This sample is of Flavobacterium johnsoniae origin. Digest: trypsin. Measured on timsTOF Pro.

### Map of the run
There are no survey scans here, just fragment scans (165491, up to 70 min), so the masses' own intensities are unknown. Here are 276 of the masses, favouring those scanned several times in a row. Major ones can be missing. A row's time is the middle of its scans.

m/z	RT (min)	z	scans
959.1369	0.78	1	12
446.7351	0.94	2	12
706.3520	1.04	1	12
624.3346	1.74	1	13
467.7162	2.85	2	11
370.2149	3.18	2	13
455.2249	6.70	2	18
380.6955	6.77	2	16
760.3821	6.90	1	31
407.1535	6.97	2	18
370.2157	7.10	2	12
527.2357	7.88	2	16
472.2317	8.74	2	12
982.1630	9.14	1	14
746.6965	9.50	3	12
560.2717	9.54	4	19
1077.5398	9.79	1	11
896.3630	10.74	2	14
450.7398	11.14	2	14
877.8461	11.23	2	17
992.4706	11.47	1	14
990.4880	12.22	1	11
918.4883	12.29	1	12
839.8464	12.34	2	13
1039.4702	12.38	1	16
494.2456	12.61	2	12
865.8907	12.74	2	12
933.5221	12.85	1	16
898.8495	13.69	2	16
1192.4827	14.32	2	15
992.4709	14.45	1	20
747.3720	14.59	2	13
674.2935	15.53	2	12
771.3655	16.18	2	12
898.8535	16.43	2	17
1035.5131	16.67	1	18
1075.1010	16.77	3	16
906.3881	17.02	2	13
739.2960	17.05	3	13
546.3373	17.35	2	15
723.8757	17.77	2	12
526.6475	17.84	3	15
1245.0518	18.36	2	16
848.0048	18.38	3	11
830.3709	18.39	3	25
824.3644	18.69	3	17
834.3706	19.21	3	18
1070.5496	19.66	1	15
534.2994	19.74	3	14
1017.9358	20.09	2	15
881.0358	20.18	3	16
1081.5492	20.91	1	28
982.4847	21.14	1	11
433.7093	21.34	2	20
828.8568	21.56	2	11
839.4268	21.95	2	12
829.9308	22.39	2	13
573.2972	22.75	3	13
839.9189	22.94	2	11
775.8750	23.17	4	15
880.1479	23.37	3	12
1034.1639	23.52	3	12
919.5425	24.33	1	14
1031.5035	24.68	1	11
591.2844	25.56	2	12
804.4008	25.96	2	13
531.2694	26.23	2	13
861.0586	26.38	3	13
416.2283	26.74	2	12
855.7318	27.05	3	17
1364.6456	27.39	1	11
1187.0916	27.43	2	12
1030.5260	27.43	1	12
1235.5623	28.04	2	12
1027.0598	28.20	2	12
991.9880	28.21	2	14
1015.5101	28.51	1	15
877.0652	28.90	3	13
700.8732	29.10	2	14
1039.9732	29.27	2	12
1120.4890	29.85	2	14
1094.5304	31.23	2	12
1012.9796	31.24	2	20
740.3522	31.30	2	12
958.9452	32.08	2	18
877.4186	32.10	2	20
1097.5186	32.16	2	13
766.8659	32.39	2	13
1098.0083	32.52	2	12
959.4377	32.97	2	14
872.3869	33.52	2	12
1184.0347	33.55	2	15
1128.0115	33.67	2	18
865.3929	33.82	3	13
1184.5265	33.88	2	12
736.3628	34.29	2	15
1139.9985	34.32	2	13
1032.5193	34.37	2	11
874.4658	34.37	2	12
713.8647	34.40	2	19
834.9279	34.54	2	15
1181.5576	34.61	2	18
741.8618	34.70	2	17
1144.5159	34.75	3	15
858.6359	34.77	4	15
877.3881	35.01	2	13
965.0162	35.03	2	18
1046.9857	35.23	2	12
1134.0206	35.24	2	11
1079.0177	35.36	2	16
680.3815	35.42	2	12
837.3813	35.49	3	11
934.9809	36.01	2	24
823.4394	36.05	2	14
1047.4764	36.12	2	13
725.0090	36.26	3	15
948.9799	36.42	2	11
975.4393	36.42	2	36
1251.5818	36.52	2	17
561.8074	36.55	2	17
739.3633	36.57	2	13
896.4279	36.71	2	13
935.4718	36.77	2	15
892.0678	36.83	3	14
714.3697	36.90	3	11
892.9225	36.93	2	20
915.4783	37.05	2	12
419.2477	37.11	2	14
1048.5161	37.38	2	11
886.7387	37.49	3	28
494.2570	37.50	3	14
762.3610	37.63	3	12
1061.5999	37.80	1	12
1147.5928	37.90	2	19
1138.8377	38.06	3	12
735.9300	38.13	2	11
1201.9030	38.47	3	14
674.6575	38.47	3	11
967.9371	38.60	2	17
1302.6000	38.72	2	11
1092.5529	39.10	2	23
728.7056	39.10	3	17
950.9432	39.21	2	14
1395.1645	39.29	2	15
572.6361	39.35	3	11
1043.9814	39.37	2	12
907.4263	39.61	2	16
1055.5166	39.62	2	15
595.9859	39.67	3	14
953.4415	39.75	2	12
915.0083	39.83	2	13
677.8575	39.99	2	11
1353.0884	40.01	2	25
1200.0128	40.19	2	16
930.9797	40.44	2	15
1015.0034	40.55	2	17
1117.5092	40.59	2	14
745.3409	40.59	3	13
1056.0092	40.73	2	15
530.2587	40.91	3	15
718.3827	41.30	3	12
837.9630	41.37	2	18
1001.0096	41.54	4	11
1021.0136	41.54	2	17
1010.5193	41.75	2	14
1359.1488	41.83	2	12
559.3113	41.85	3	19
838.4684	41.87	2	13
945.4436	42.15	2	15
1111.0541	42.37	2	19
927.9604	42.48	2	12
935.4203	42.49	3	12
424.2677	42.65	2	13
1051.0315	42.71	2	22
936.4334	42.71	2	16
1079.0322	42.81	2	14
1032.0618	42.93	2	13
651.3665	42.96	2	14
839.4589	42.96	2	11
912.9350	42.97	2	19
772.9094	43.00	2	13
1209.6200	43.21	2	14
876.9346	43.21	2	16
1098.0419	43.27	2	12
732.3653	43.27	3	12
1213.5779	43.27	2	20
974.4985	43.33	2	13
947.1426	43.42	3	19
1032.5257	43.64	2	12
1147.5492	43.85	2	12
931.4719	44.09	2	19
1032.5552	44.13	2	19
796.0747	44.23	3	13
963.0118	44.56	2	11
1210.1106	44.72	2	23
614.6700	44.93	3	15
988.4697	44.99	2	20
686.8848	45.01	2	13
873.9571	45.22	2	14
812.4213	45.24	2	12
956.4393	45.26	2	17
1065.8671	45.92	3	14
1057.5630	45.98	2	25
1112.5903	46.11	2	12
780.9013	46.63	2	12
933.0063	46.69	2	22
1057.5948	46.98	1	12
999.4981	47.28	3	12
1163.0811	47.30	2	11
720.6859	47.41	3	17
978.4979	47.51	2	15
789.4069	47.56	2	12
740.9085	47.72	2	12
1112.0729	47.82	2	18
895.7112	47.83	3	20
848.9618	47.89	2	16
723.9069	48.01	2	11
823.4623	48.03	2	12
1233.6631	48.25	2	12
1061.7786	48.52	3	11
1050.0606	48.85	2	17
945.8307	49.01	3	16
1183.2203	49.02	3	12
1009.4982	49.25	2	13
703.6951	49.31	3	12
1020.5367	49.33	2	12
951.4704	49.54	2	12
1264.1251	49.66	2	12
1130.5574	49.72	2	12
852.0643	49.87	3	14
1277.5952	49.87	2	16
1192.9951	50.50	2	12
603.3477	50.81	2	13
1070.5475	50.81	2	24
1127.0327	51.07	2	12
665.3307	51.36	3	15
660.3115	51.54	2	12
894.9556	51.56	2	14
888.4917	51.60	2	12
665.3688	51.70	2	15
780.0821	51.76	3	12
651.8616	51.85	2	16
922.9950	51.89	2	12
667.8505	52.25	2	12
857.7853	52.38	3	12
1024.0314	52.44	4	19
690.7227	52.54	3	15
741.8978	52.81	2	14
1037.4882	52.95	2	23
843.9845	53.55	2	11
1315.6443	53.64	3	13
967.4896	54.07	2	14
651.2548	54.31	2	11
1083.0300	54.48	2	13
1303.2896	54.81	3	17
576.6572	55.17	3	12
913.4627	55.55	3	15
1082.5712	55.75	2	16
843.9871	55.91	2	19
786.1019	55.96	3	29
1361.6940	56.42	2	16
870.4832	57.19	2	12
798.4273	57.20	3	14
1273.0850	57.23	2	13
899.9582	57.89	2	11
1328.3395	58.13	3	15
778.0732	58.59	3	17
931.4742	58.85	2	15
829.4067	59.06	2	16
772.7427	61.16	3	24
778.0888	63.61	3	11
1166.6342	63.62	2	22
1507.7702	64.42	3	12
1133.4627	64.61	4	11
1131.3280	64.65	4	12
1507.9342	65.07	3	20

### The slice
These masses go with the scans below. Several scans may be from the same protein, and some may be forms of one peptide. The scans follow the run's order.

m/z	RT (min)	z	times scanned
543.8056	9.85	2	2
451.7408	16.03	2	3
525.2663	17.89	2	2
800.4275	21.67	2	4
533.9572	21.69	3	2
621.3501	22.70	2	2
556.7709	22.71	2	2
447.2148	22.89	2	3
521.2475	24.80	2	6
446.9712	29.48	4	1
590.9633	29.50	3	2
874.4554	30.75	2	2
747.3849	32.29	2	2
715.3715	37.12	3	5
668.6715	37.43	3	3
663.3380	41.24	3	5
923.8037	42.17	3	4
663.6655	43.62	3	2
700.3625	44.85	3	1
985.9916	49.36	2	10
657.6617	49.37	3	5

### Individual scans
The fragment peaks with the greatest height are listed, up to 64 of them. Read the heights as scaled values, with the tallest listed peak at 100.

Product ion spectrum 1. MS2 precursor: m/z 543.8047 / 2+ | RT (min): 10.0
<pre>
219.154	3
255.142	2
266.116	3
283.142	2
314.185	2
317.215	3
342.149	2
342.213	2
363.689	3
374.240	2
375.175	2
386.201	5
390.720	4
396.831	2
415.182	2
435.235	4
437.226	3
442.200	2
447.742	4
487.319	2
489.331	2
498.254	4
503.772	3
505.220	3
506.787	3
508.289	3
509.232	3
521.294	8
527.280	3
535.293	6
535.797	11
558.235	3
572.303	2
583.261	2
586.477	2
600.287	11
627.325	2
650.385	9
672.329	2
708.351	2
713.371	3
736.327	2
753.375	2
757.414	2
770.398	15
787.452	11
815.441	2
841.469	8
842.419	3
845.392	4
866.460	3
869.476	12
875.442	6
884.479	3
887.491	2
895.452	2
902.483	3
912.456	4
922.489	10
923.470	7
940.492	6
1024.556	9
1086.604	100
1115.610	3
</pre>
Top hit: K(+57.02)NHYIGVAK
Assignment confidence: 65%
Next best: (+57.02)-KNHYIGVAK (5%)
Matched peaks (best match):
mz,ion
283.142,b2-NH3+
317.215,y3+
374.240,y4+
435.235,b7++
437.226,b3+
487.319,y5+
535.293,p-NH3++
583.261,b4-NH3+
600.287,b4+
650.385,y6+
713.371,b5+
753.375,b6-NH3+
770.398,b6+
787.452,y7+
841.469,a7+
869.476,b7+
884.479,y8-NH3+
922.489,b8-H2O+
923.470,b8-NH3+
940.492,b8+
1086.604,p+

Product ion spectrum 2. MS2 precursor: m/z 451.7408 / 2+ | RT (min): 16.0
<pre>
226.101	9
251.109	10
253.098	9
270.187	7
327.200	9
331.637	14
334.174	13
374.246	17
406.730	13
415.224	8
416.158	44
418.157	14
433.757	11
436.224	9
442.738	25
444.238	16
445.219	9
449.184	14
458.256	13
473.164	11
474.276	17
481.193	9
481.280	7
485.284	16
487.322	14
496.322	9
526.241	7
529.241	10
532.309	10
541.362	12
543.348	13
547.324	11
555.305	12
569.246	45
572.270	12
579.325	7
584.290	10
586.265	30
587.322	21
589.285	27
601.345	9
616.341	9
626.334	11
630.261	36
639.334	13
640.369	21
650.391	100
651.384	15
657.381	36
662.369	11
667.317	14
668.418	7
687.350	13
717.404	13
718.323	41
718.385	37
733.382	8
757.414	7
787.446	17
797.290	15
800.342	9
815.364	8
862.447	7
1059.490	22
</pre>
Top hit: N(+0.98)HYIGVAK
Assignment confidence: 98%
Next best: nothing close
Matched peaks:
mz,ion
253.098,b2+
374.246,y4+
416.158,b3+
442.738,p-H2O++
487.322,y5+
529.241,b4+
569.246,b5-NH3+
586.265,b5+
650.391,y6+
667.317,b6-H2O+
787.446,y7+

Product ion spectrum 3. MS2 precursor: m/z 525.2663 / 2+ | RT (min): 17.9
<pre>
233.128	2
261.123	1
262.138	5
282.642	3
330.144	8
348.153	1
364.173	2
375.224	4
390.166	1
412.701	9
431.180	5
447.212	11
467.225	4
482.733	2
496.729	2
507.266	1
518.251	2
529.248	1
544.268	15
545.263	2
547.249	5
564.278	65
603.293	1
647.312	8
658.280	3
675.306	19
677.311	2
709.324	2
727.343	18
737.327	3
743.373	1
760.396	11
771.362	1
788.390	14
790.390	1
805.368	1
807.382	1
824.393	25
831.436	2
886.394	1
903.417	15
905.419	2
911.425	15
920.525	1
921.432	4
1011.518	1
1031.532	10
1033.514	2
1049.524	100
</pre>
Top hit: RC(+57.02)NLMLDK
Assignment confidence: 99%
Next best: nothing close
Matched peaks:
mz,ion
262.138,y2+
375.224,y3+
431.180,b3+
447.212,y7++
544.268,b4+
647.312,a5+
658.280,b5-NH3+
675.306,b5+
760.396,a6+
771.362,b6-NH3+
788.390,b6+
886.394,b7-NH3+
903.417,b7+
1049.524,p+

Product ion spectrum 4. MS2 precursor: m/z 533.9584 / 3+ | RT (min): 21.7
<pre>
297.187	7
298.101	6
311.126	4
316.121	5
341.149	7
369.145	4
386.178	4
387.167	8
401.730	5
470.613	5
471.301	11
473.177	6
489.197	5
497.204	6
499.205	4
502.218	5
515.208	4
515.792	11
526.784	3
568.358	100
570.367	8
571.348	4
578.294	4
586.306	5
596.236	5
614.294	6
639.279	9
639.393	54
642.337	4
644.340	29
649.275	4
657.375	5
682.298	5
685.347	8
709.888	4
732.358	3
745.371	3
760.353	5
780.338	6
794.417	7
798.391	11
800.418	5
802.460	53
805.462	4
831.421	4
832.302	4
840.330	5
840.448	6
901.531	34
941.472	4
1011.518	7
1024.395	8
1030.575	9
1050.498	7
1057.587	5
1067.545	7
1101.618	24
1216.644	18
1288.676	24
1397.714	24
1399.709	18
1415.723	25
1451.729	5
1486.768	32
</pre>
Top hit: LAQADAEVYAPAKPR
Assignment confidence: 99%
Next best: nothing close
Matched peaks:
mz,ion
401.730,y7++
471.301,y4+
515.792,y9++
568.358,y5+
639.393,y6+
644.340,y12++
682.298,b7-NH3+
798.391,b8+
802.460,y7+
901.531,y8+
1030.575,y9+
1101.618,y10+
1216.644,y11+
1397.714,y13-H2O+
1415.723,y13+
1486.768,y14+

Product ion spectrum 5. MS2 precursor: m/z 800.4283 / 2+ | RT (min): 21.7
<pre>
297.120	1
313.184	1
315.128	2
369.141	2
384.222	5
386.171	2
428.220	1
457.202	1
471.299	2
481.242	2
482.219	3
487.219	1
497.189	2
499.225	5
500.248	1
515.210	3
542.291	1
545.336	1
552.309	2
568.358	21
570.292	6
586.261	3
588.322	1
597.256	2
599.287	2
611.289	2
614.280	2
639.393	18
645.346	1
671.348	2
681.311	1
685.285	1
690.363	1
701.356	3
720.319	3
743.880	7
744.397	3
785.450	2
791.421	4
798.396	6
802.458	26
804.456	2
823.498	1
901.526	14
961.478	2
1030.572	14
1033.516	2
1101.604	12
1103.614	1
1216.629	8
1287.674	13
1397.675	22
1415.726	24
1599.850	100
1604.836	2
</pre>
Same neutral mass as scan 4, in a different charge state and at about the same time. Shared peaks include scan 4's y5+, y6+, y7+, y8+, y9+, y10+, y11+ and y13+.
Top hit: LAQADAEVYAPAKPR
Assignment confidence: 99%
Next best: nothing close
Matched peaks:
mz,ion
313.184,b3+
315.128,QAD internal
384.222,b4+
471.299,y4+
481.242,b5-H2O+
482.219,b5-NH3+
542.291,y10-H2O++
568.358,y5+
570.292,b6+
639.393,y6+
681.311,b7-H2O+
743.880,y14++
791.421,p-H2O++
798.396,b8+
802.458,y7+
901.526,y8+
961.478,b9+
1030.572,y9+
1101.604,y10+
1216.629,y11+
1287.674,y12+
1415.726,y13+
1599.850,p+

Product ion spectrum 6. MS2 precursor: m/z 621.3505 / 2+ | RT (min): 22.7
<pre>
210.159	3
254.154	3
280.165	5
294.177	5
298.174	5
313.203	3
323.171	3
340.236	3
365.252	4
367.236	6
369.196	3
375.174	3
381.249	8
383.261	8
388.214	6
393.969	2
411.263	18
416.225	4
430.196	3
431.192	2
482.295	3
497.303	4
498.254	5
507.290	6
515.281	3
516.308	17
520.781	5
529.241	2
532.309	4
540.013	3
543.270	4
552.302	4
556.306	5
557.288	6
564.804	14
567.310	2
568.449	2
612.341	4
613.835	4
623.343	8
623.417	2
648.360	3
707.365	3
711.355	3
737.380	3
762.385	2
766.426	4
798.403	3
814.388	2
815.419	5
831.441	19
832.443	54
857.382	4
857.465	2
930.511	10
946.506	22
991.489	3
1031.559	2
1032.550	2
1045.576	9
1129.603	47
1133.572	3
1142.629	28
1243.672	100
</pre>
Top hit: IPTVPMAQEKK
Assignment confidence: 99%
Next best: nothing close
Matched peaks:
mz,ion
411.263,b4+
416.225,y7++
515.281,y4-NH3+
532.309,y4+
564.804,y10++
612.341,p-H2O++
831.441,y7+
930.511,y8+
1031.559,y9+
Likely co-fragmented peptide: TPVLADMKPSGK, 2+, precursor 622.34. Ions: y7+ 762.385, y9+ 946.506, y10+ 1045.576, y11+ 1142.629

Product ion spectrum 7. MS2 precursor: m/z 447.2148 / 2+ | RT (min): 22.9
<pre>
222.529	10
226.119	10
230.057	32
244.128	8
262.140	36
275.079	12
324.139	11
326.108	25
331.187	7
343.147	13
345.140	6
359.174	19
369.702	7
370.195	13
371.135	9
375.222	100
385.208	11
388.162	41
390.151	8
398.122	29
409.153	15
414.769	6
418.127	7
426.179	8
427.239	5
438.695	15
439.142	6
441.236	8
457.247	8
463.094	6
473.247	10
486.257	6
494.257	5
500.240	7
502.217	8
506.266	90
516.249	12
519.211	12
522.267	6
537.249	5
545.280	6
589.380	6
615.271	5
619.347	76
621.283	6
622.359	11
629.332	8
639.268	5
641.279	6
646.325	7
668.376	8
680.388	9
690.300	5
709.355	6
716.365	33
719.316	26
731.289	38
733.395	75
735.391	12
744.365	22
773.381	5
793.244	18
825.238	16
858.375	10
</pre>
Relative to scan 3, this peptide measures about 156.10 Da lighter. Shared peaks include that scan's y2+ and y3+. Moved by the same mass: scan 3's b3+ to 275.079 (b2+ here), b4+ to 388.162 (b3+ here), b5+ to 519.211 (b4+ here).
Top hit: C(+57.02)NLMLDK
Assignment confidence: 99%
Next best: nothing close
Matched peaks:
mz,ion
244.128,y2-H2O+
262.140,y2+
275.079,b2+
359.174,NLM internal
371.135,b3-NH3+
375.222,y3+
388.162,b3+
438.695,p-NH3++
506.266,y4+
519.211,b4+
615.271,b5-NH3+
619.347,y5+
716.365,y6-NH3+
733.395,y6+

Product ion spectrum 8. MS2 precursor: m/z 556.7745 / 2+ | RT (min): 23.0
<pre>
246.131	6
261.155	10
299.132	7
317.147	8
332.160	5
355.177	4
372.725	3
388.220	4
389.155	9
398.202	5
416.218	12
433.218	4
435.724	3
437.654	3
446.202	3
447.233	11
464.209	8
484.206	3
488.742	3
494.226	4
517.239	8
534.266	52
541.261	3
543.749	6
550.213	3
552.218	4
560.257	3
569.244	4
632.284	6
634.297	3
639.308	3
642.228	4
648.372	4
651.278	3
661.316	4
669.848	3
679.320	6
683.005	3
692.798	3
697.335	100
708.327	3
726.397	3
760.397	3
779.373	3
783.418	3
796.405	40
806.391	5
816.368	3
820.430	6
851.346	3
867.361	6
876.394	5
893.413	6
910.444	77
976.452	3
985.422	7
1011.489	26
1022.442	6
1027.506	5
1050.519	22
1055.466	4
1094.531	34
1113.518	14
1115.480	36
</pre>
Top hit: TTNVYSWNK
Assignment confidence: 99%
Next best: nothing close
Matched peaks:
mz,ion
261.155,y2+
299.132,b3-H2O+
317.147,b3+
388.220,a4+
398.202,b4-H2O+
416.218,b4+
447.233,y3+
517.239,y4-NH3+
534.266,y4+
679.320,y5-H2O+
697.335,y5+
779.373,y6-NH3+
796.405,y6+
893.413,y7-NH3+
910.444,y7+
1011.489,y8+

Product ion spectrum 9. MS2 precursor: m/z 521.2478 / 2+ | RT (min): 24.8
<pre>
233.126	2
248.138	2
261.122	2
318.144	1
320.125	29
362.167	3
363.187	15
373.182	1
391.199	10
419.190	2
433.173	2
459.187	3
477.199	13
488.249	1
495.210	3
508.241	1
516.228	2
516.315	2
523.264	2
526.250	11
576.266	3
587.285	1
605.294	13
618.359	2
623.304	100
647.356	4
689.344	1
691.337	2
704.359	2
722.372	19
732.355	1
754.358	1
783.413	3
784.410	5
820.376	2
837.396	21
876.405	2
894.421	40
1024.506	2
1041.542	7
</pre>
Top hit: FGDVPYTDK
Assignment confidence: 99%
Next best: nothing close
Matched peaks:
mz,ion
233.126,PY-CO internal
261.122,PY internal
320.125,b3+
363.187,y3+
391.199,a4+
419.190,b4+
477.199,PYTD internal
508.241,y4-H2O+
526.250,y4+
605.294,y5-H2O+
623.304,y5+
704.359,y6-H2O+
722.372,y6+
820.376,y7-NH3+
837.396,y7+
876.405,y8-H2O+
894.421,y8+
Likely co-fragmented peptide: SGIHMEVIR, 2+, precursor 521.28. Ions: y4+ 516.315, y5+ 647.356, b7+ 754.358, y6+ 784.410

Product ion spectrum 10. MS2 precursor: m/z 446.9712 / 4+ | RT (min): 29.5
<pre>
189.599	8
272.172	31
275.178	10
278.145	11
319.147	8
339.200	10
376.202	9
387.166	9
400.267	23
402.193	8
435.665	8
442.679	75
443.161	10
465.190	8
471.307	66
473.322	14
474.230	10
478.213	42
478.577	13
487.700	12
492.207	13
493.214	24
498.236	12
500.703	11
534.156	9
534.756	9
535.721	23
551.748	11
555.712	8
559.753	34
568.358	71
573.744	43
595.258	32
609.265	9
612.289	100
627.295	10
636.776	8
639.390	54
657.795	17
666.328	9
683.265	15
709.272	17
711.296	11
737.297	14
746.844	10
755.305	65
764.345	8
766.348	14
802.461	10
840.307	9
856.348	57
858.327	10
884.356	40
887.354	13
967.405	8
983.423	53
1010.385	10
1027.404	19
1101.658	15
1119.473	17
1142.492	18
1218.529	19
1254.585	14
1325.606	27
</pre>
Against scan 4, the neutral mass is about 185.00 Da heavier. Recurring here: scan 4's y4+, y5+, y6+ and y7+.
Top hit: FLAQADAEVYAPAKPR + a calcium ion in place of two protons (+37.947 Da) (site open)
Assignment confidence: 90%
Next best: nothing close
Matched peaks:
mz,ion
272.172,y2+
400.267,y3+
471.307,y4+
568.358,y5+
639.390,y6+
737.297,b7-H2O+
755.305,b7+
802.461,y7+
856.348,a8+
884.356,b8+
983.423,b9+
1254.585,y11+
1325.606,y12+

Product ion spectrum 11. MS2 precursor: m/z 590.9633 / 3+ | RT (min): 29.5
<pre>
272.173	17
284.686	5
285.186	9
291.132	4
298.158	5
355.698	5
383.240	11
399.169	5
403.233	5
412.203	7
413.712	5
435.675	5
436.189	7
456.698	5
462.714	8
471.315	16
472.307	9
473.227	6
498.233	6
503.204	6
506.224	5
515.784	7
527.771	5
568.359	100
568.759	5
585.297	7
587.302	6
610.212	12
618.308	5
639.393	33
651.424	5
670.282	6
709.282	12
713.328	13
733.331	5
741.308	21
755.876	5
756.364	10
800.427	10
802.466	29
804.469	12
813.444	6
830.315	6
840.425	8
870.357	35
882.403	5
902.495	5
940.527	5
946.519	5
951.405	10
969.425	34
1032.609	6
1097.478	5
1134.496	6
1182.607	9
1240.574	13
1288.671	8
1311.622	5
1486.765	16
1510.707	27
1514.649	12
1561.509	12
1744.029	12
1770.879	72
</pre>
Compared with scan 10, the neutral mass is about 13.99 Da lighter. Shared peaks include scan 10's y2+, y5+, y6+ and y7+. Moved by the same mass: scan 10's b7+ to 741.308, b8+ to 870.357, b9+ to 969.425, y11+ to 1240.574, y12+ to 1311.622.
Top hit: FLAQADAEVYAPAKPR, carrying an aluminium ion in place of three protons (+23.958 Da) at an undetermined site
Assignment confidence: 90%
Next best: nothing close
Matched peaks:
mz,ion
272.173,y2+
284.686,y5++
383.240,y3-NH3+
515.784,y9++
568.359,y5+
585.297,p-NH3+++
639.393,y6+
670.282,b6+
741.308,b7+
755.876,y14++
802.466,y7+
870.357,b8+
951.405,b9-H2O+
969.425,b9+
1240.574,y11+
1311.622,y12+
1510.707,y14+
1770.879,p+

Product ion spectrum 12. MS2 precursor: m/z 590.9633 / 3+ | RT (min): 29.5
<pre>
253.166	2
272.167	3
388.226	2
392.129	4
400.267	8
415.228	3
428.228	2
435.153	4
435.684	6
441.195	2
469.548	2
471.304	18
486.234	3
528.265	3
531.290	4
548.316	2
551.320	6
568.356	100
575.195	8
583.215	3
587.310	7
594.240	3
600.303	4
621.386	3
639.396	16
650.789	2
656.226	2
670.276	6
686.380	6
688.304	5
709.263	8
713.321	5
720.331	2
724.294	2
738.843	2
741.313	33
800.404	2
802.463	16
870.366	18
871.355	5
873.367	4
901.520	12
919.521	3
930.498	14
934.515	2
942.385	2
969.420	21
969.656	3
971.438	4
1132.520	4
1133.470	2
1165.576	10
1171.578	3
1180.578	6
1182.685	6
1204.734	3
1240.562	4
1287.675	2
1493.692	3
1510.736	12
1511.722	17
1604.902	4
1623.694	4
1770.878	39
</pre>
Same precursor as scan 11 and at about the same time. The peaks in common include that scan's b7+, b8+, b9+, y2+, y5+, y6+, y7+ and y14+.
Top hit: FLAQADAEVYAPAKPR with an aluminium ion in place of three protons (+23.958 Da) (unlocalised)
Assignment confidence: 90%
Next best: nothing close
Matched peaks:
mz,ion
272.167,y2+
400.267,y3+
471.304,y4+
531.290,b5+
551.320,y5-NH3+
568.356,y5+
639.396,y6+
670.276,b6+
713.321,a7+
724.294,b7-NH3+
741.313,b7+
802.463,y7+
870.366,b8+
901.520,y8+
969.420,b9+
1493.692,y14-NH3+
1510.736,y14+
1770.878,p+

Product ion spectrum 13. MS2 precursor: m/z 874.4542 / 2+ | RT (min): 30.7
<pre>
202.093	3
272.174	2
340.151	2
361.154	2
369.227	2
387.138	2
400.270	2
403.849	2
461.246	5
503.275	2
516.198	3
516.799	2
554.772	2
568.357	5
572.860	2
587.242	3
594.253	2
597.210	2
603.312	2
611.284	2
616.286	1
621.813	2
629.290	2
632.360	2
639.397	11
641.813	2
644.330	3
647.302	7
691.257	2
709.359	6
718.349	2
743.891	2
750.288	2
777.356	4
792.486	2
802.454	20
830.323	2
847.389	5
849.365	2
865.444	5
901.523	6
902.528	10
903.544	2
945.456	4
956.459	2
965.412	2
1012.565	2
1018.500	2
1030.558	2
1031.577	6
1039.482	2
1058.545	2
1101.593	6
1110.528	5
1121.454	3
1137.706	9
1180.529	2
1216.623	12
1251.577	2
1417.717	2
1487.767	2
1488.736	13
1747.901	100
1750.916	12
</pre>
Against scan 11, the neutral mass is about 22.97 Da lighter. Recurring here: scan 11's y2+, y5+, y6+ and y7+. Shifted by that mass: that scan's b6+ to 647.302, b7+ to 718.349, b8+ to 847.389.
Top hit: FLAQ(+0.98)ADAEVYAPAKPR
Assignment confidence: 95%
Next best: nothing close
Matched peaks:
mz,ion
272.174,y2+
400.270,y3+
461.246,b4+
568.357,y5+
629.290,b6-H2O+
639.397,y6+
644.330,y12++
647.302,b6+
718.349,b7+
802.454,y7+
847.389,b8+
865.444,p-H2O++
901.523,y8+
1012.565,y9-H2O+
1030.558,y9+
1101.593,y10+
1180.529,b11+
1216.623,y11+
1487.767,y14+
1747.901,p+

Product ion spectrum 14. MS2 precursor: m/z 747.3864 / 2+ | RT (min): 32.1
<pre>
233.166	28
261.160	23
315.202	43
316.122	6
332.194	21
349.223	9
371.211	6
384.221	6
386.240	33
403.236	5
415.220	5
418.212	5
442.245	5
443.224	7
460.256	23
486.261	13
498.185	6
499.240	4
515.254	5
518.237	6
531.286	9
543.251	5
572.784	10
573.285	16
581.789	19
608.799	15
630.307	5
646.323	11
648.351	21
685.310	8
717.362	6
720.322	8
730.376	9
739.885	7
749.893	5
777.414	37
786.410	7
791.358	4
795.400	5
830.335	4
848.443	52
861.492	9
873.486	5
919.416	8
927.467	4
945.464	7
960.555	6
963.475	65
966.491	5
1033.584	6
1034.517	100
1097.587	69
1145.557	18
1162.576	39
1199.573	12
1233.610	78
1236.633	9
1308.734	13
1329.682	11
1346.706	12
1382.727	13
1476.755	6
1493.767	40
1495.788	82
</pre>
Compared with scan 11, the neutral mass is about 277.11 Da lighter. Moved by the same mass: scan 11's y11+ to 963.475 (y9+ here), y12+ to 1034.517 (y10+ here), y14+ to 1233.610 (y12+ here).
Top hit: FLAQADAEVYAPAK
Assignment confidence: 99%
Next best: nothing close
Matched peaks:
mz,ion
233.166,a2+
261.160,b2+
315.202,y3+
332.194,b3+
384.221,LAQA internal
386.240,y4+
442.245,b4-H2O+
443.224,b4-NH3+
460.256,b4+
531.286,b5+
572.784,y11-H2O++
573.285,y11-NH3++
581.789,y11++
608.799,y12-NH3++
646.323,b6+
717.362,b7+
777.414,y7+
848.443,y8+
927.467,b9-H2O+
945.464,b9+
963.475,y9+
1034.517,y10+
1145.557,y11-NH3+
1162.576,y11+
1233.610,y12+
1329.682,y13-NH3+
1346.706,y13+
1493.767,p+

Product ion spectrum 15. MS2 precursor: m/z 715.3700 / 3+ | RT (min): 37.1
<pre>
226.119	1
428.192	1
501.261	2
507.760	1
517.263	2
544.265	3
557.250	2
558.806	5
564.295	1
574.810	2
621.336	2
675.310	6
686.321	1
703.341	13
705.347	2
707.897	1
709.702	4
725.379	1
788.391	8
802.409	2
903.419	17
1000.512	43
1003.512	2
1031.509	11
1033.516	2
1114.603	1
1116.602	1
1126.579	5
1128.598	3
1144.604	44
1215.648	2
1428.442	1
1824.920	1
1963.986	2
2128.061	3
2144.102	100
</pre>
Against scan 3, the neutral mass is about 1094.57 Da heavier. The peaks in common include scan 3's b4+, b5+, b6+ and b7+.
Top hit: RC(+57.02)NLMLDKIPTVPMAQEK
Assignment confidence: 99%
Next best: nothing close
Matched peaks:
mz,ion
544.265,b4+
564.295,b9-NH3++
621.336,b10++
675.310,b5+
686.321,y6-NH3+
703.341,y6+
709.702,p-NH3+++
788.391,b6+
802.409,y7+
903.419,b7+
1000.512,y9+
1003.512,a8+
1031.509,b8+
1116.602,a9+
1126.579,b9-H2O+
1144.604,b9+
2144.102,p+

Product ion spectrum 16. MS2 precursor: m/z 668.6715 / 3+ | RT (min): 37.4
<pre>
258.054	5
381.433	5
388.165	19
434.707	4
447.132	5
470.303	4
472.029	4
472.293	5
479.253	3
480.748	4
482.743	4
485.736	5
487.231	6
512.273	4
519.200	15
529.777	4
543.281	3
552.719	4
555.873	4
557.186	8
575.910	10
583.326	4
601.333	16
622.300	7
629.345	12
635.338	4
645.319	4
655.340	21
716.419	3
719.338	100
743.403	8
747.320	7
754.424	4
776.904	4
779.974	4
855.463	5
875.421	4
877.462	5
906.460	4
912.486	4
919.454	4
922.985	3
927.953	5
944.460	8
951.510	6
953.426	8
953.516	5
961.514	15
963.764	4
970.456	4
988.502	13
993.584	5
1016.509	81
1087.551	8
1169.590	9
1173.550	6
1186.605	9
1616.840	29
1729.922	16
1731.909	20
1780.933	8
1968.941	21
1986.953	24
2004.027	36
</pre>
Against scan 7, the neutral mass is about 1110.58 Da heavier. Recurring here: scan 7's b3+ and b4+. Moved by the same mass: scan 7's y4+ to 1616.840 (y14+ here), y5+ to 1729.922 (y15+ here).
Top hit: C(+57.02)NLMLDKIPTVPM(+15.99)AQEK
Assignment confidence: 99%
Next best: nothing close
Matched peaks:
mz,ion
258.054,b2-NH3+
388.165,b3+
519.200,b4+
543.281,b9++
629.345,y11++
655.340,y6-CH4SO+
719.338,y6+
743.403,y13++
747.320,b6+
855.463,y8-CH4SO+
875.421,b7+
919.454,y8+
988.502,b8+
1016.509,y9+
1169.590,b10-NH3+
1186.605,b10+
1616.840,y14+
1729.922,y15+

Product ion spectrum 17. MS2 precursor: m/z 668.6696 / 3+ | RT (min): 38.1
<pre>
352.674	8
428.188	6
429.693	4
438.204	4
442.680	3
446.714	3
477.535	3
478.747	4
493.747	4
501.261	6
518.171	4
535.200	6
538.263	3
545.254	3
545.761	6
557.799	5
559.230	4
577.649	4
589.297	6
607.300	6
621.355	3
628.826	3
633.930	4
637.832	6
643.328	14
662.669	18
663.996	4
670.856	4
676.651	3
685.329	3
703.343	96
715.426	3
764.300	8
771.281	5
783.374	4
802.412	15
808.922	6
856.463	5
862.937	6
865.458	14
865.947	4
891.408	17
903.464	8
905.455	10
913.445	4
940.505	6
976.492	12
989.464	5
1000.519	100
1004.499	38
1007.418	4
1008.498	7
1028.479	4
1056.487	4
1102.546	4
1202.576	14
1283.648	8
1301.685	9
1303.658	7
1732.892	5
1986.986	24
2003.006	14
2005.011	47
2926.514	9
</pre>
Compared with scan 15, this peptide measures about 140.10 Da lighter. The peaks in common include that scan's y6+, y7+ and y9+. Shifted by that mass: scan 15's b5+ to 535.200 (b4+ here), b8+ to 891.408 (b7+ here), b9+ to 1004.499 (b8+ here).
Top hit: C(+57.02)NLM(+15.99)LDKIPTVPMAQEK
Assignment confidence: 99%
Next best: nothing close
Matched peaks:
mz,ion
493.747,b8-H2O++
518.171,b4-NH3+
535.200,b4+
621.355,y11++
662.669,p-H2O+++
685.329,y6-H2O+
703.343,y6+
802.412,y7+
808.922,y14++
856.463,y15-H2O++
865.458,y15++
891.408,b7+
903.464,y8+
976.492,a8+
1000.519,y9+
1004.499,b8+
1202.576,b10+
1283.648,b11-H2O+
1301.685,b11+

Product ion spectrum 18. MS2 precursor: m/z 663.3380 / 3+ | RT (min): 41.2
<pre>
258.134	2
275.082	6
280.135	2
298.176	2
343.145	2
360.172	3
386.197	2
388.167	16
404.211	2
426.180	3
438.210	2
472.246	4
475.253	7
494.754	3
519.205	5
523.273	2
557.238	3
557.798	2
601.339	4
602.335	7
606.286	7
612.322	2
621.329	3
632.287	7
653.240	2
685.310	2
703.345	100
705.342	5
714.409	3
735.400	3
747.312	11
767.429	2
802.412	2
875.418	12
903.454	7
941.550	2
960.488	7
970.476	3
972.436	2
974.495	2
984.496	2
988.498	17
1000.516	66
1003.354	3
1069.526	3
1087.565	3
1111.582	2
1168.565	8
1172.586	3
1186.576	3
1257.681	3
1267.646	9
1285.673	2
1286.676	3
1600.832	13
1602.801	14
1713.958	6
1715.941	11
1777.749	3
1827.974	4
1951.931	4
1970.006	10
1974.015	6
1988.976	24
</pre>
Relative to scan 17, the neutral mass is about 15.99 Da lighter. Recurring here: that scan's y6+, y7+, y8+ and y9+. Moved by the same mass: scan 17's b4+ to 519.205, b7+ to 875.418, b8+ to 988.498, b10+ to 1186.576, b11+ to 1285.673.
Top hit: C(+57.02)NLMLDKIPTVPMAQEK
Assignment confidence: 99%
Next best: nothing close
Matched peaks:
mz,ion
275.082,b2+
298.176,PTV internal
360.172,a3+
386.197,y3-H2O+
388.167,b3+
404.211,y3+
438.210,b7++
475.253,y4+
494.754,b8++
519.205,b4+
557.238,PMAQE internal
606.286,y5+
632.287,b5+
703.345,y6+
735.400,y13++
747.312,b6+
802.412,y7+
875.418,b7+
903.454,y8+
970.476,b8-H2O+
988.498,b8+
1000.516,y9+
1168.565,b10-H2O+
1186.576,b10+
1267.646,b11-H2O+
1285.673,b11+
1286.676,b11+ iso1
1600.832,y14+
1713.958,y15+
1827.974,y16+

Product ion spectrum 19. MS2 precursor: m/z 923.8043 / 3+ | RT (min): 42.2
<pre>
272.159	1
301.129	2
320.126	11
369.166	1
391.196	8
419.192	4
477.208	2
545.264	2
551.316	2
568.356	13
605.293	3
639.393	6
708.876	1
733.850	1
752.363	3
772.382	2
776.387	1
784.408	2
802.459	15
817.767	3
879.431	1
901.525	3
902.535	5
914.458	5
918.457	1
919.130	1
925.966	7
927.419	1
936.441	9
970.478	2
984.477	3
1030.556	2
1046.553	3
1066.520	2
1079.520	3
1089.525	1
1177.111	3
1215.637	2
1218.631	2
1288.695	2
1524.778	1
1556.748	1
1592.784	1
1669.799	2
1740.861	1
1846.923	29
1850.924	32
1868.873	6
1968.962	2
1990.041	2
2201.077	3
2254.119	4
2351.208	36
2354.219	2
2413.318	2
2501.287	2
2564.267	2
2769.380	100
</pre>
Against scan 4, this peptide measures about 1169.54 Da heavier. Recurring here: that scan's y5+, y6+, y7+, y8+ and y9+.
Top hit: FGDVPYTDKFLAQADAEVYAPAKPR
Assignment confidence: 90%
Next best: nothing close
Matched peaks:
mz,ion
320.126,b3+
391.196,a4+
419.192,b4+
568.356,y5+
605.293,PYTDK internal
639.393,y6+
752.363,PYTDKF internal
802.459,y7+
901.525,y8+
984.477,b18++
1030.556,y9+
1868.873,b17+
1990.041,y18+
2351.208,y21+
2769.380,p+

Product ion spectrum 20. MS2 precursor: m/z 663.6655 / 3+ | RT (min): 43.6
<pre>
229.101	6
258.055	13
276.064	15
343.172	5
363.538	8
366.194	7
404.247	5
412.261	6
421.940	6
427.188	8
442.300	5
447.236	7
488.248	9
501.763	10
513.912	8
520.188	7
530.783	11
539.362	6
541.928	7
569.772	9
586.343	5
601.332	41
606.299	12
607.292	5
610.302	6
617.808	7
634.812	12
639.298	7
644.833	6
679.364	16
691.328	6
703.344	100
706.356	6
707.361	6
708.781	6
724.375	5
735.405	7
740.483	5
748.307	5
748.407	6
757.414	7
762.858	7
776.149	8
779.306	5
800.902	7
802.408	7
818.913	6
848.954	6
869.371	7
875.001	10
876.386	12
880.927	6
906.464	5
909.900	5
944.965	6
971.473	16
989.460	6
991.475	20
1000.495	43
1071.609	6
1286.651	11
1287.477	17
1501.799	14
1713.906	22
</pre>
Relative to scan 18, the neutral mass is about 0.98 Da heavier. Shared peaks include that scan's y5+, y6+, y7+, y9+ and y13++. Shifted by that mass: scan 18's b2+ to 276.064, b4+ to 520.188, b6+ to 748.307, b7+ to 876.386, b8+ to 989.460.
Top hit: C(+57.02)N(+0.98)LMLDKIPTVPMAQEK
Assignment confidence: 98%
Next best: nothing close
Matched peaks:
mz,ion
229.101,PM internal
258.055,b2-H2O+
276.064,b2+
343.172,y6-H2O++
520.188,b4+
606.299,y5+
634.812,b11-H2O++
703.344,y6+
735.405,y13++
748.307,b6+
802.408,y7+
848.954,y15-NH3++
876.386,b7+
906.464,y16-NH3++
971.473,b8-H2O+
989.460,b8+
1000.495,y9+
1286.651,b11+
1713.906,y15+

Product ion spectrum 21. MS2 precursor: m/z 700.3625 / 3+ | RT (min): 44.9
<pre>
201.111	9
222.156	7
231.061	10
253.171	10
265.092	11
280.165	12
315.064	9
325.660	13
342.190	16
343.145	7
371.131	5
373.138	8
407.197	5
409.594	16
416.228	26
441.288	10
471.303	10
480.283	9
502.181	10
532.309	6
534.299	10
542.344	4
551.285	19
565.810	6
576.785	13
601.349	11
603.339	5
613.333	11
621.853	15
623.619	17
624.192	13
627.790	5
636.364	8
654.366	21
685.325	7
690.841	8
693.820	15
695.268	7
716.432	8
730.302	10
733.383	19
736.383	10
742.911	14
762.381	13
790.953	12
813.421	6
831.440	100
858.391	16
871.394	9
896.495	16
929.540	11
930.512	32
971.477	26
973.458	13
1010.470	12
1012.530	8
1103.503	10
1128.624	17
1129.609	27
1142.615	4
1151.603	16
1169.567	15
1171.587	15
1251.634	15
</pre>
Against scan 6, the neutral mass is about 857.38 Da heavier. Shared peaks include that scan's y4+, y7+, y7++ and y8+.
Top hit: C(+57.02)N(-17.03)LMLDKIPTVPMAQEKK
Assignment confidence: 70%
Next best: nothing close
Matched peaks:
mz,ion
343.145,a3+
371.131,b3+
416.228,y7++
502.181,b4+
532.309,y4+
576.785,b10-NH3++
603.339,y5+
730.302,b6+
742.911,y13++
790.953,y14-NH3++
813.421,y7-H2O+
831.440,y7+
858.391,b7+
930.512,y8+
971.477,b8+
1128.624,y10+
1169.567,b10+
1251.634,b11-NH3+

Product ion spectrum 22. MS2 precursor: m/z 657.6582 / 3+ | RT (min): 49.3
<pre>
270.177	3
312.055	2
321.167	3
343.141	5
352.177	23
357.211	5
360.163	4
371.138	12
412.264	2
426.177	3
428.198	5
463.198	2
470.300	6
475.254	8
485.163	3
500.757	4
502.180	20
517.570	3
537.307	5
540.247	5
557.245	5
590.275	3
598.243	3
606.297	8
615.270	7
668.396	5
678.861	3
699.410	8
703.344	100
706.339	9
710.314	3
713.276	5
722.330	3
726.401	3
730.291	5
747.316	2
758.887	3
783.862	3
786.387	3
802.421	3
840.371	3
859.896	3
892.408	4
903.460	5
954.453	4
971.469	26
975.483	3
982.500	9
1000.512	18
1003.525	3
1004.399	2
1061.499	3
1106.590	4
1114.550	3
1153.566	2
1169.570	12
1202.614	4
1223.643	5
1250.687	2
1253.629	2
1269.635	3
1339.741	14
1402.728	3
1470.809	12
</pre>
Compared with scan 18, the neutral mass is about 17.04 Da lighter. Shared peaks include scan 18's y4+, y5+, y6+, y7+, y8+ and y9+. Shifted by that mass: that scan's b3+ to 371.138, b8+ to 971.469.
Top hit: C(+57.02)N(-17.03)LMLDKIPTVPMAQEK
Assignment confidence: 70%
Next best: nothing close
Matched peaks:
mz,ion
343.141,a3+
352.177,y6++
357.211,LDK internal
371.138,b3+
428.198,PMAQ internal
470.300,LDKI internal
475.254,y4+
500.757,y9++
502.180,b4+
598.243,b5-NH3+
606.297,y5+
615.270,b5+
678.861,y12++
703.344,y6+
726.401,y13-H2O++
730.291,b6+
802.421,y7+
840.371,b7-H2O+
903.460,y8+
954.453,b8-NH3+
971.469,b8+
982.500,y9-H2O+
1000.512,y9+
1169.570,b10+

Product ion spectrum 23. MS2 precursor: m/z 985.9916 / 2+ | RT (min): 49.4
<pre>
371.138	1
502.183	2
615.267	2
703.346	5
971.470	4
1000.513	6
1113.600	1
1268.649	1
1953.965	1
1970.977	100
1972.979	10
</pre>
Top hit: C(+57.02)N(-17.03)LMLDKIPTVPMAQEK
Assignment confidence: 40%
Next best: nothing close
Matched peaks:
mz,ion
371.138,b3+
502.183,b4+
615.267,b5+
703.346,y6+
971.470,b8+
1000.513,y9+
1113.600,y10+
1268.649,b11+
1970.977,p+

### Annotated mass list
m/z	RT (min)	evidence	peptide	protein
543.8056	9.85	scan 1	K(+57.02)NHYIGVAK (uncertain)	RagB/SusD domain protein (A5FAF6), if the peptide is right
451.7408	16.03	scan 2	N(+0.98)HYIGVAK	RagB/SusD domain protein (A5FAF6)
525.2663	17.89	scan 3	RC(+57.02)NLMLDK	RagB/SusD domain protein (A5FAF6)
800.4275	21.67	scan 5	LAQADAEVYAPAKPR	RagB/SusD domain protein (A5FAF6)
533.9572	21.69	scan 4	LAQADAEVYAPAKPR	RagB/SusD domain protein (A5FAF6)
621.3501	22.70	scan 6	IPTVPMAQEKK	RagB/SusD domain protein (A5FAF6)
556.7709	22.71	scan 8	TTNVYSWNK	RagB/SusD domain protein (A5FAF6)
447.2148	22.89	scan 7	C(+57.02)NLMLDK	RagB/SusD domain protein (A5FAF6)
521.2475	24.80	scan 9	FGDVPYTDK	RagB/SusD domain protein (A5FAF6)
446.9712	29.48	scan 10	FLAQADAEVYAPAKPR, carrying a calcium ion in place of two protons (+37.947 Da) at an undetermined site	RagB/SusD domain protein (A5FAF6)
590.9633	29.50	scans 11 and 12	FLAQADAEVYAPAKPR plus an aluminium ion in place of three protons (+23.958 Da), site not determined	RagB/SusD domain protein (A5FAF6)
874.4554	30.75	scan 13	FLAQ(+0.98)ADAEVYAPAKPR	RagB/SusD domain protein (A5FAF6)
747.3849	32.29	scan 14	FLAQADAEVYAPAK	RagB/SusD domain protein (A5FAF6)
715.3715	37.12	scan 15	RC(+57.02)NLMLDKIPTVPMAQEK	RagB/SusD domain protein (A5FAF6)
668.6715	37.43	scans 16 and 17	C(+57.02)NLM(+15.99)LDKIPTVPMAQEK	RagB/SusD domain protein (A5FAF6)
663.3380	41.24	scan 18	C(+57.02)NLMLDKIPTVPMAQEK	RagB/SusD domain protein (A5FAF6)
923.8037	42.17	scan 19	FGDVPYTDKFLAQADAEVYAPAKPR	RagB/SusD domain protein (A5FAF6)
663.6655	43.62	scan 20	C(+57.02)N(+0.98)LMLDKIPTVPMAQEK	RagB/SusD domain protein (A5FAF6)
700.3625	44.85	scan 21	C(+57.02)N(-17.03)LMLDKIPTVPMAQEKK (uncertain)	RagB/SusD domain protein (A5FAF6), if the peptide is right
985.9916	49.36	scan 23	C(+57.02)N(-17.03)LMLDKIPTVPMAQEK (only a guess)	RagB/SusD domain protein (A5FAF6), if the peptide is right
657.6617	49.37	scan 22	C(+57.02)N(-17.03)LMLDKIPTVPMAQEK (uncertain)	RagB/SusD domain protein (A5FAF6), if the peptide is right

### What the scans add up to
- Scans 2, 3, 4, 5, 6, 7, 8, 9, 10, 11, 12, 13, 14, 15, 16, 17, 18, 19 and 20: 12 peptides of RagB/SusD domain protein (Fjoh_4815, A5FAF6). These scans cover residues 102-110, 117-143 and 157-181 of its 577 residues. Scans 1, 21, 22 and 23 may belong here too.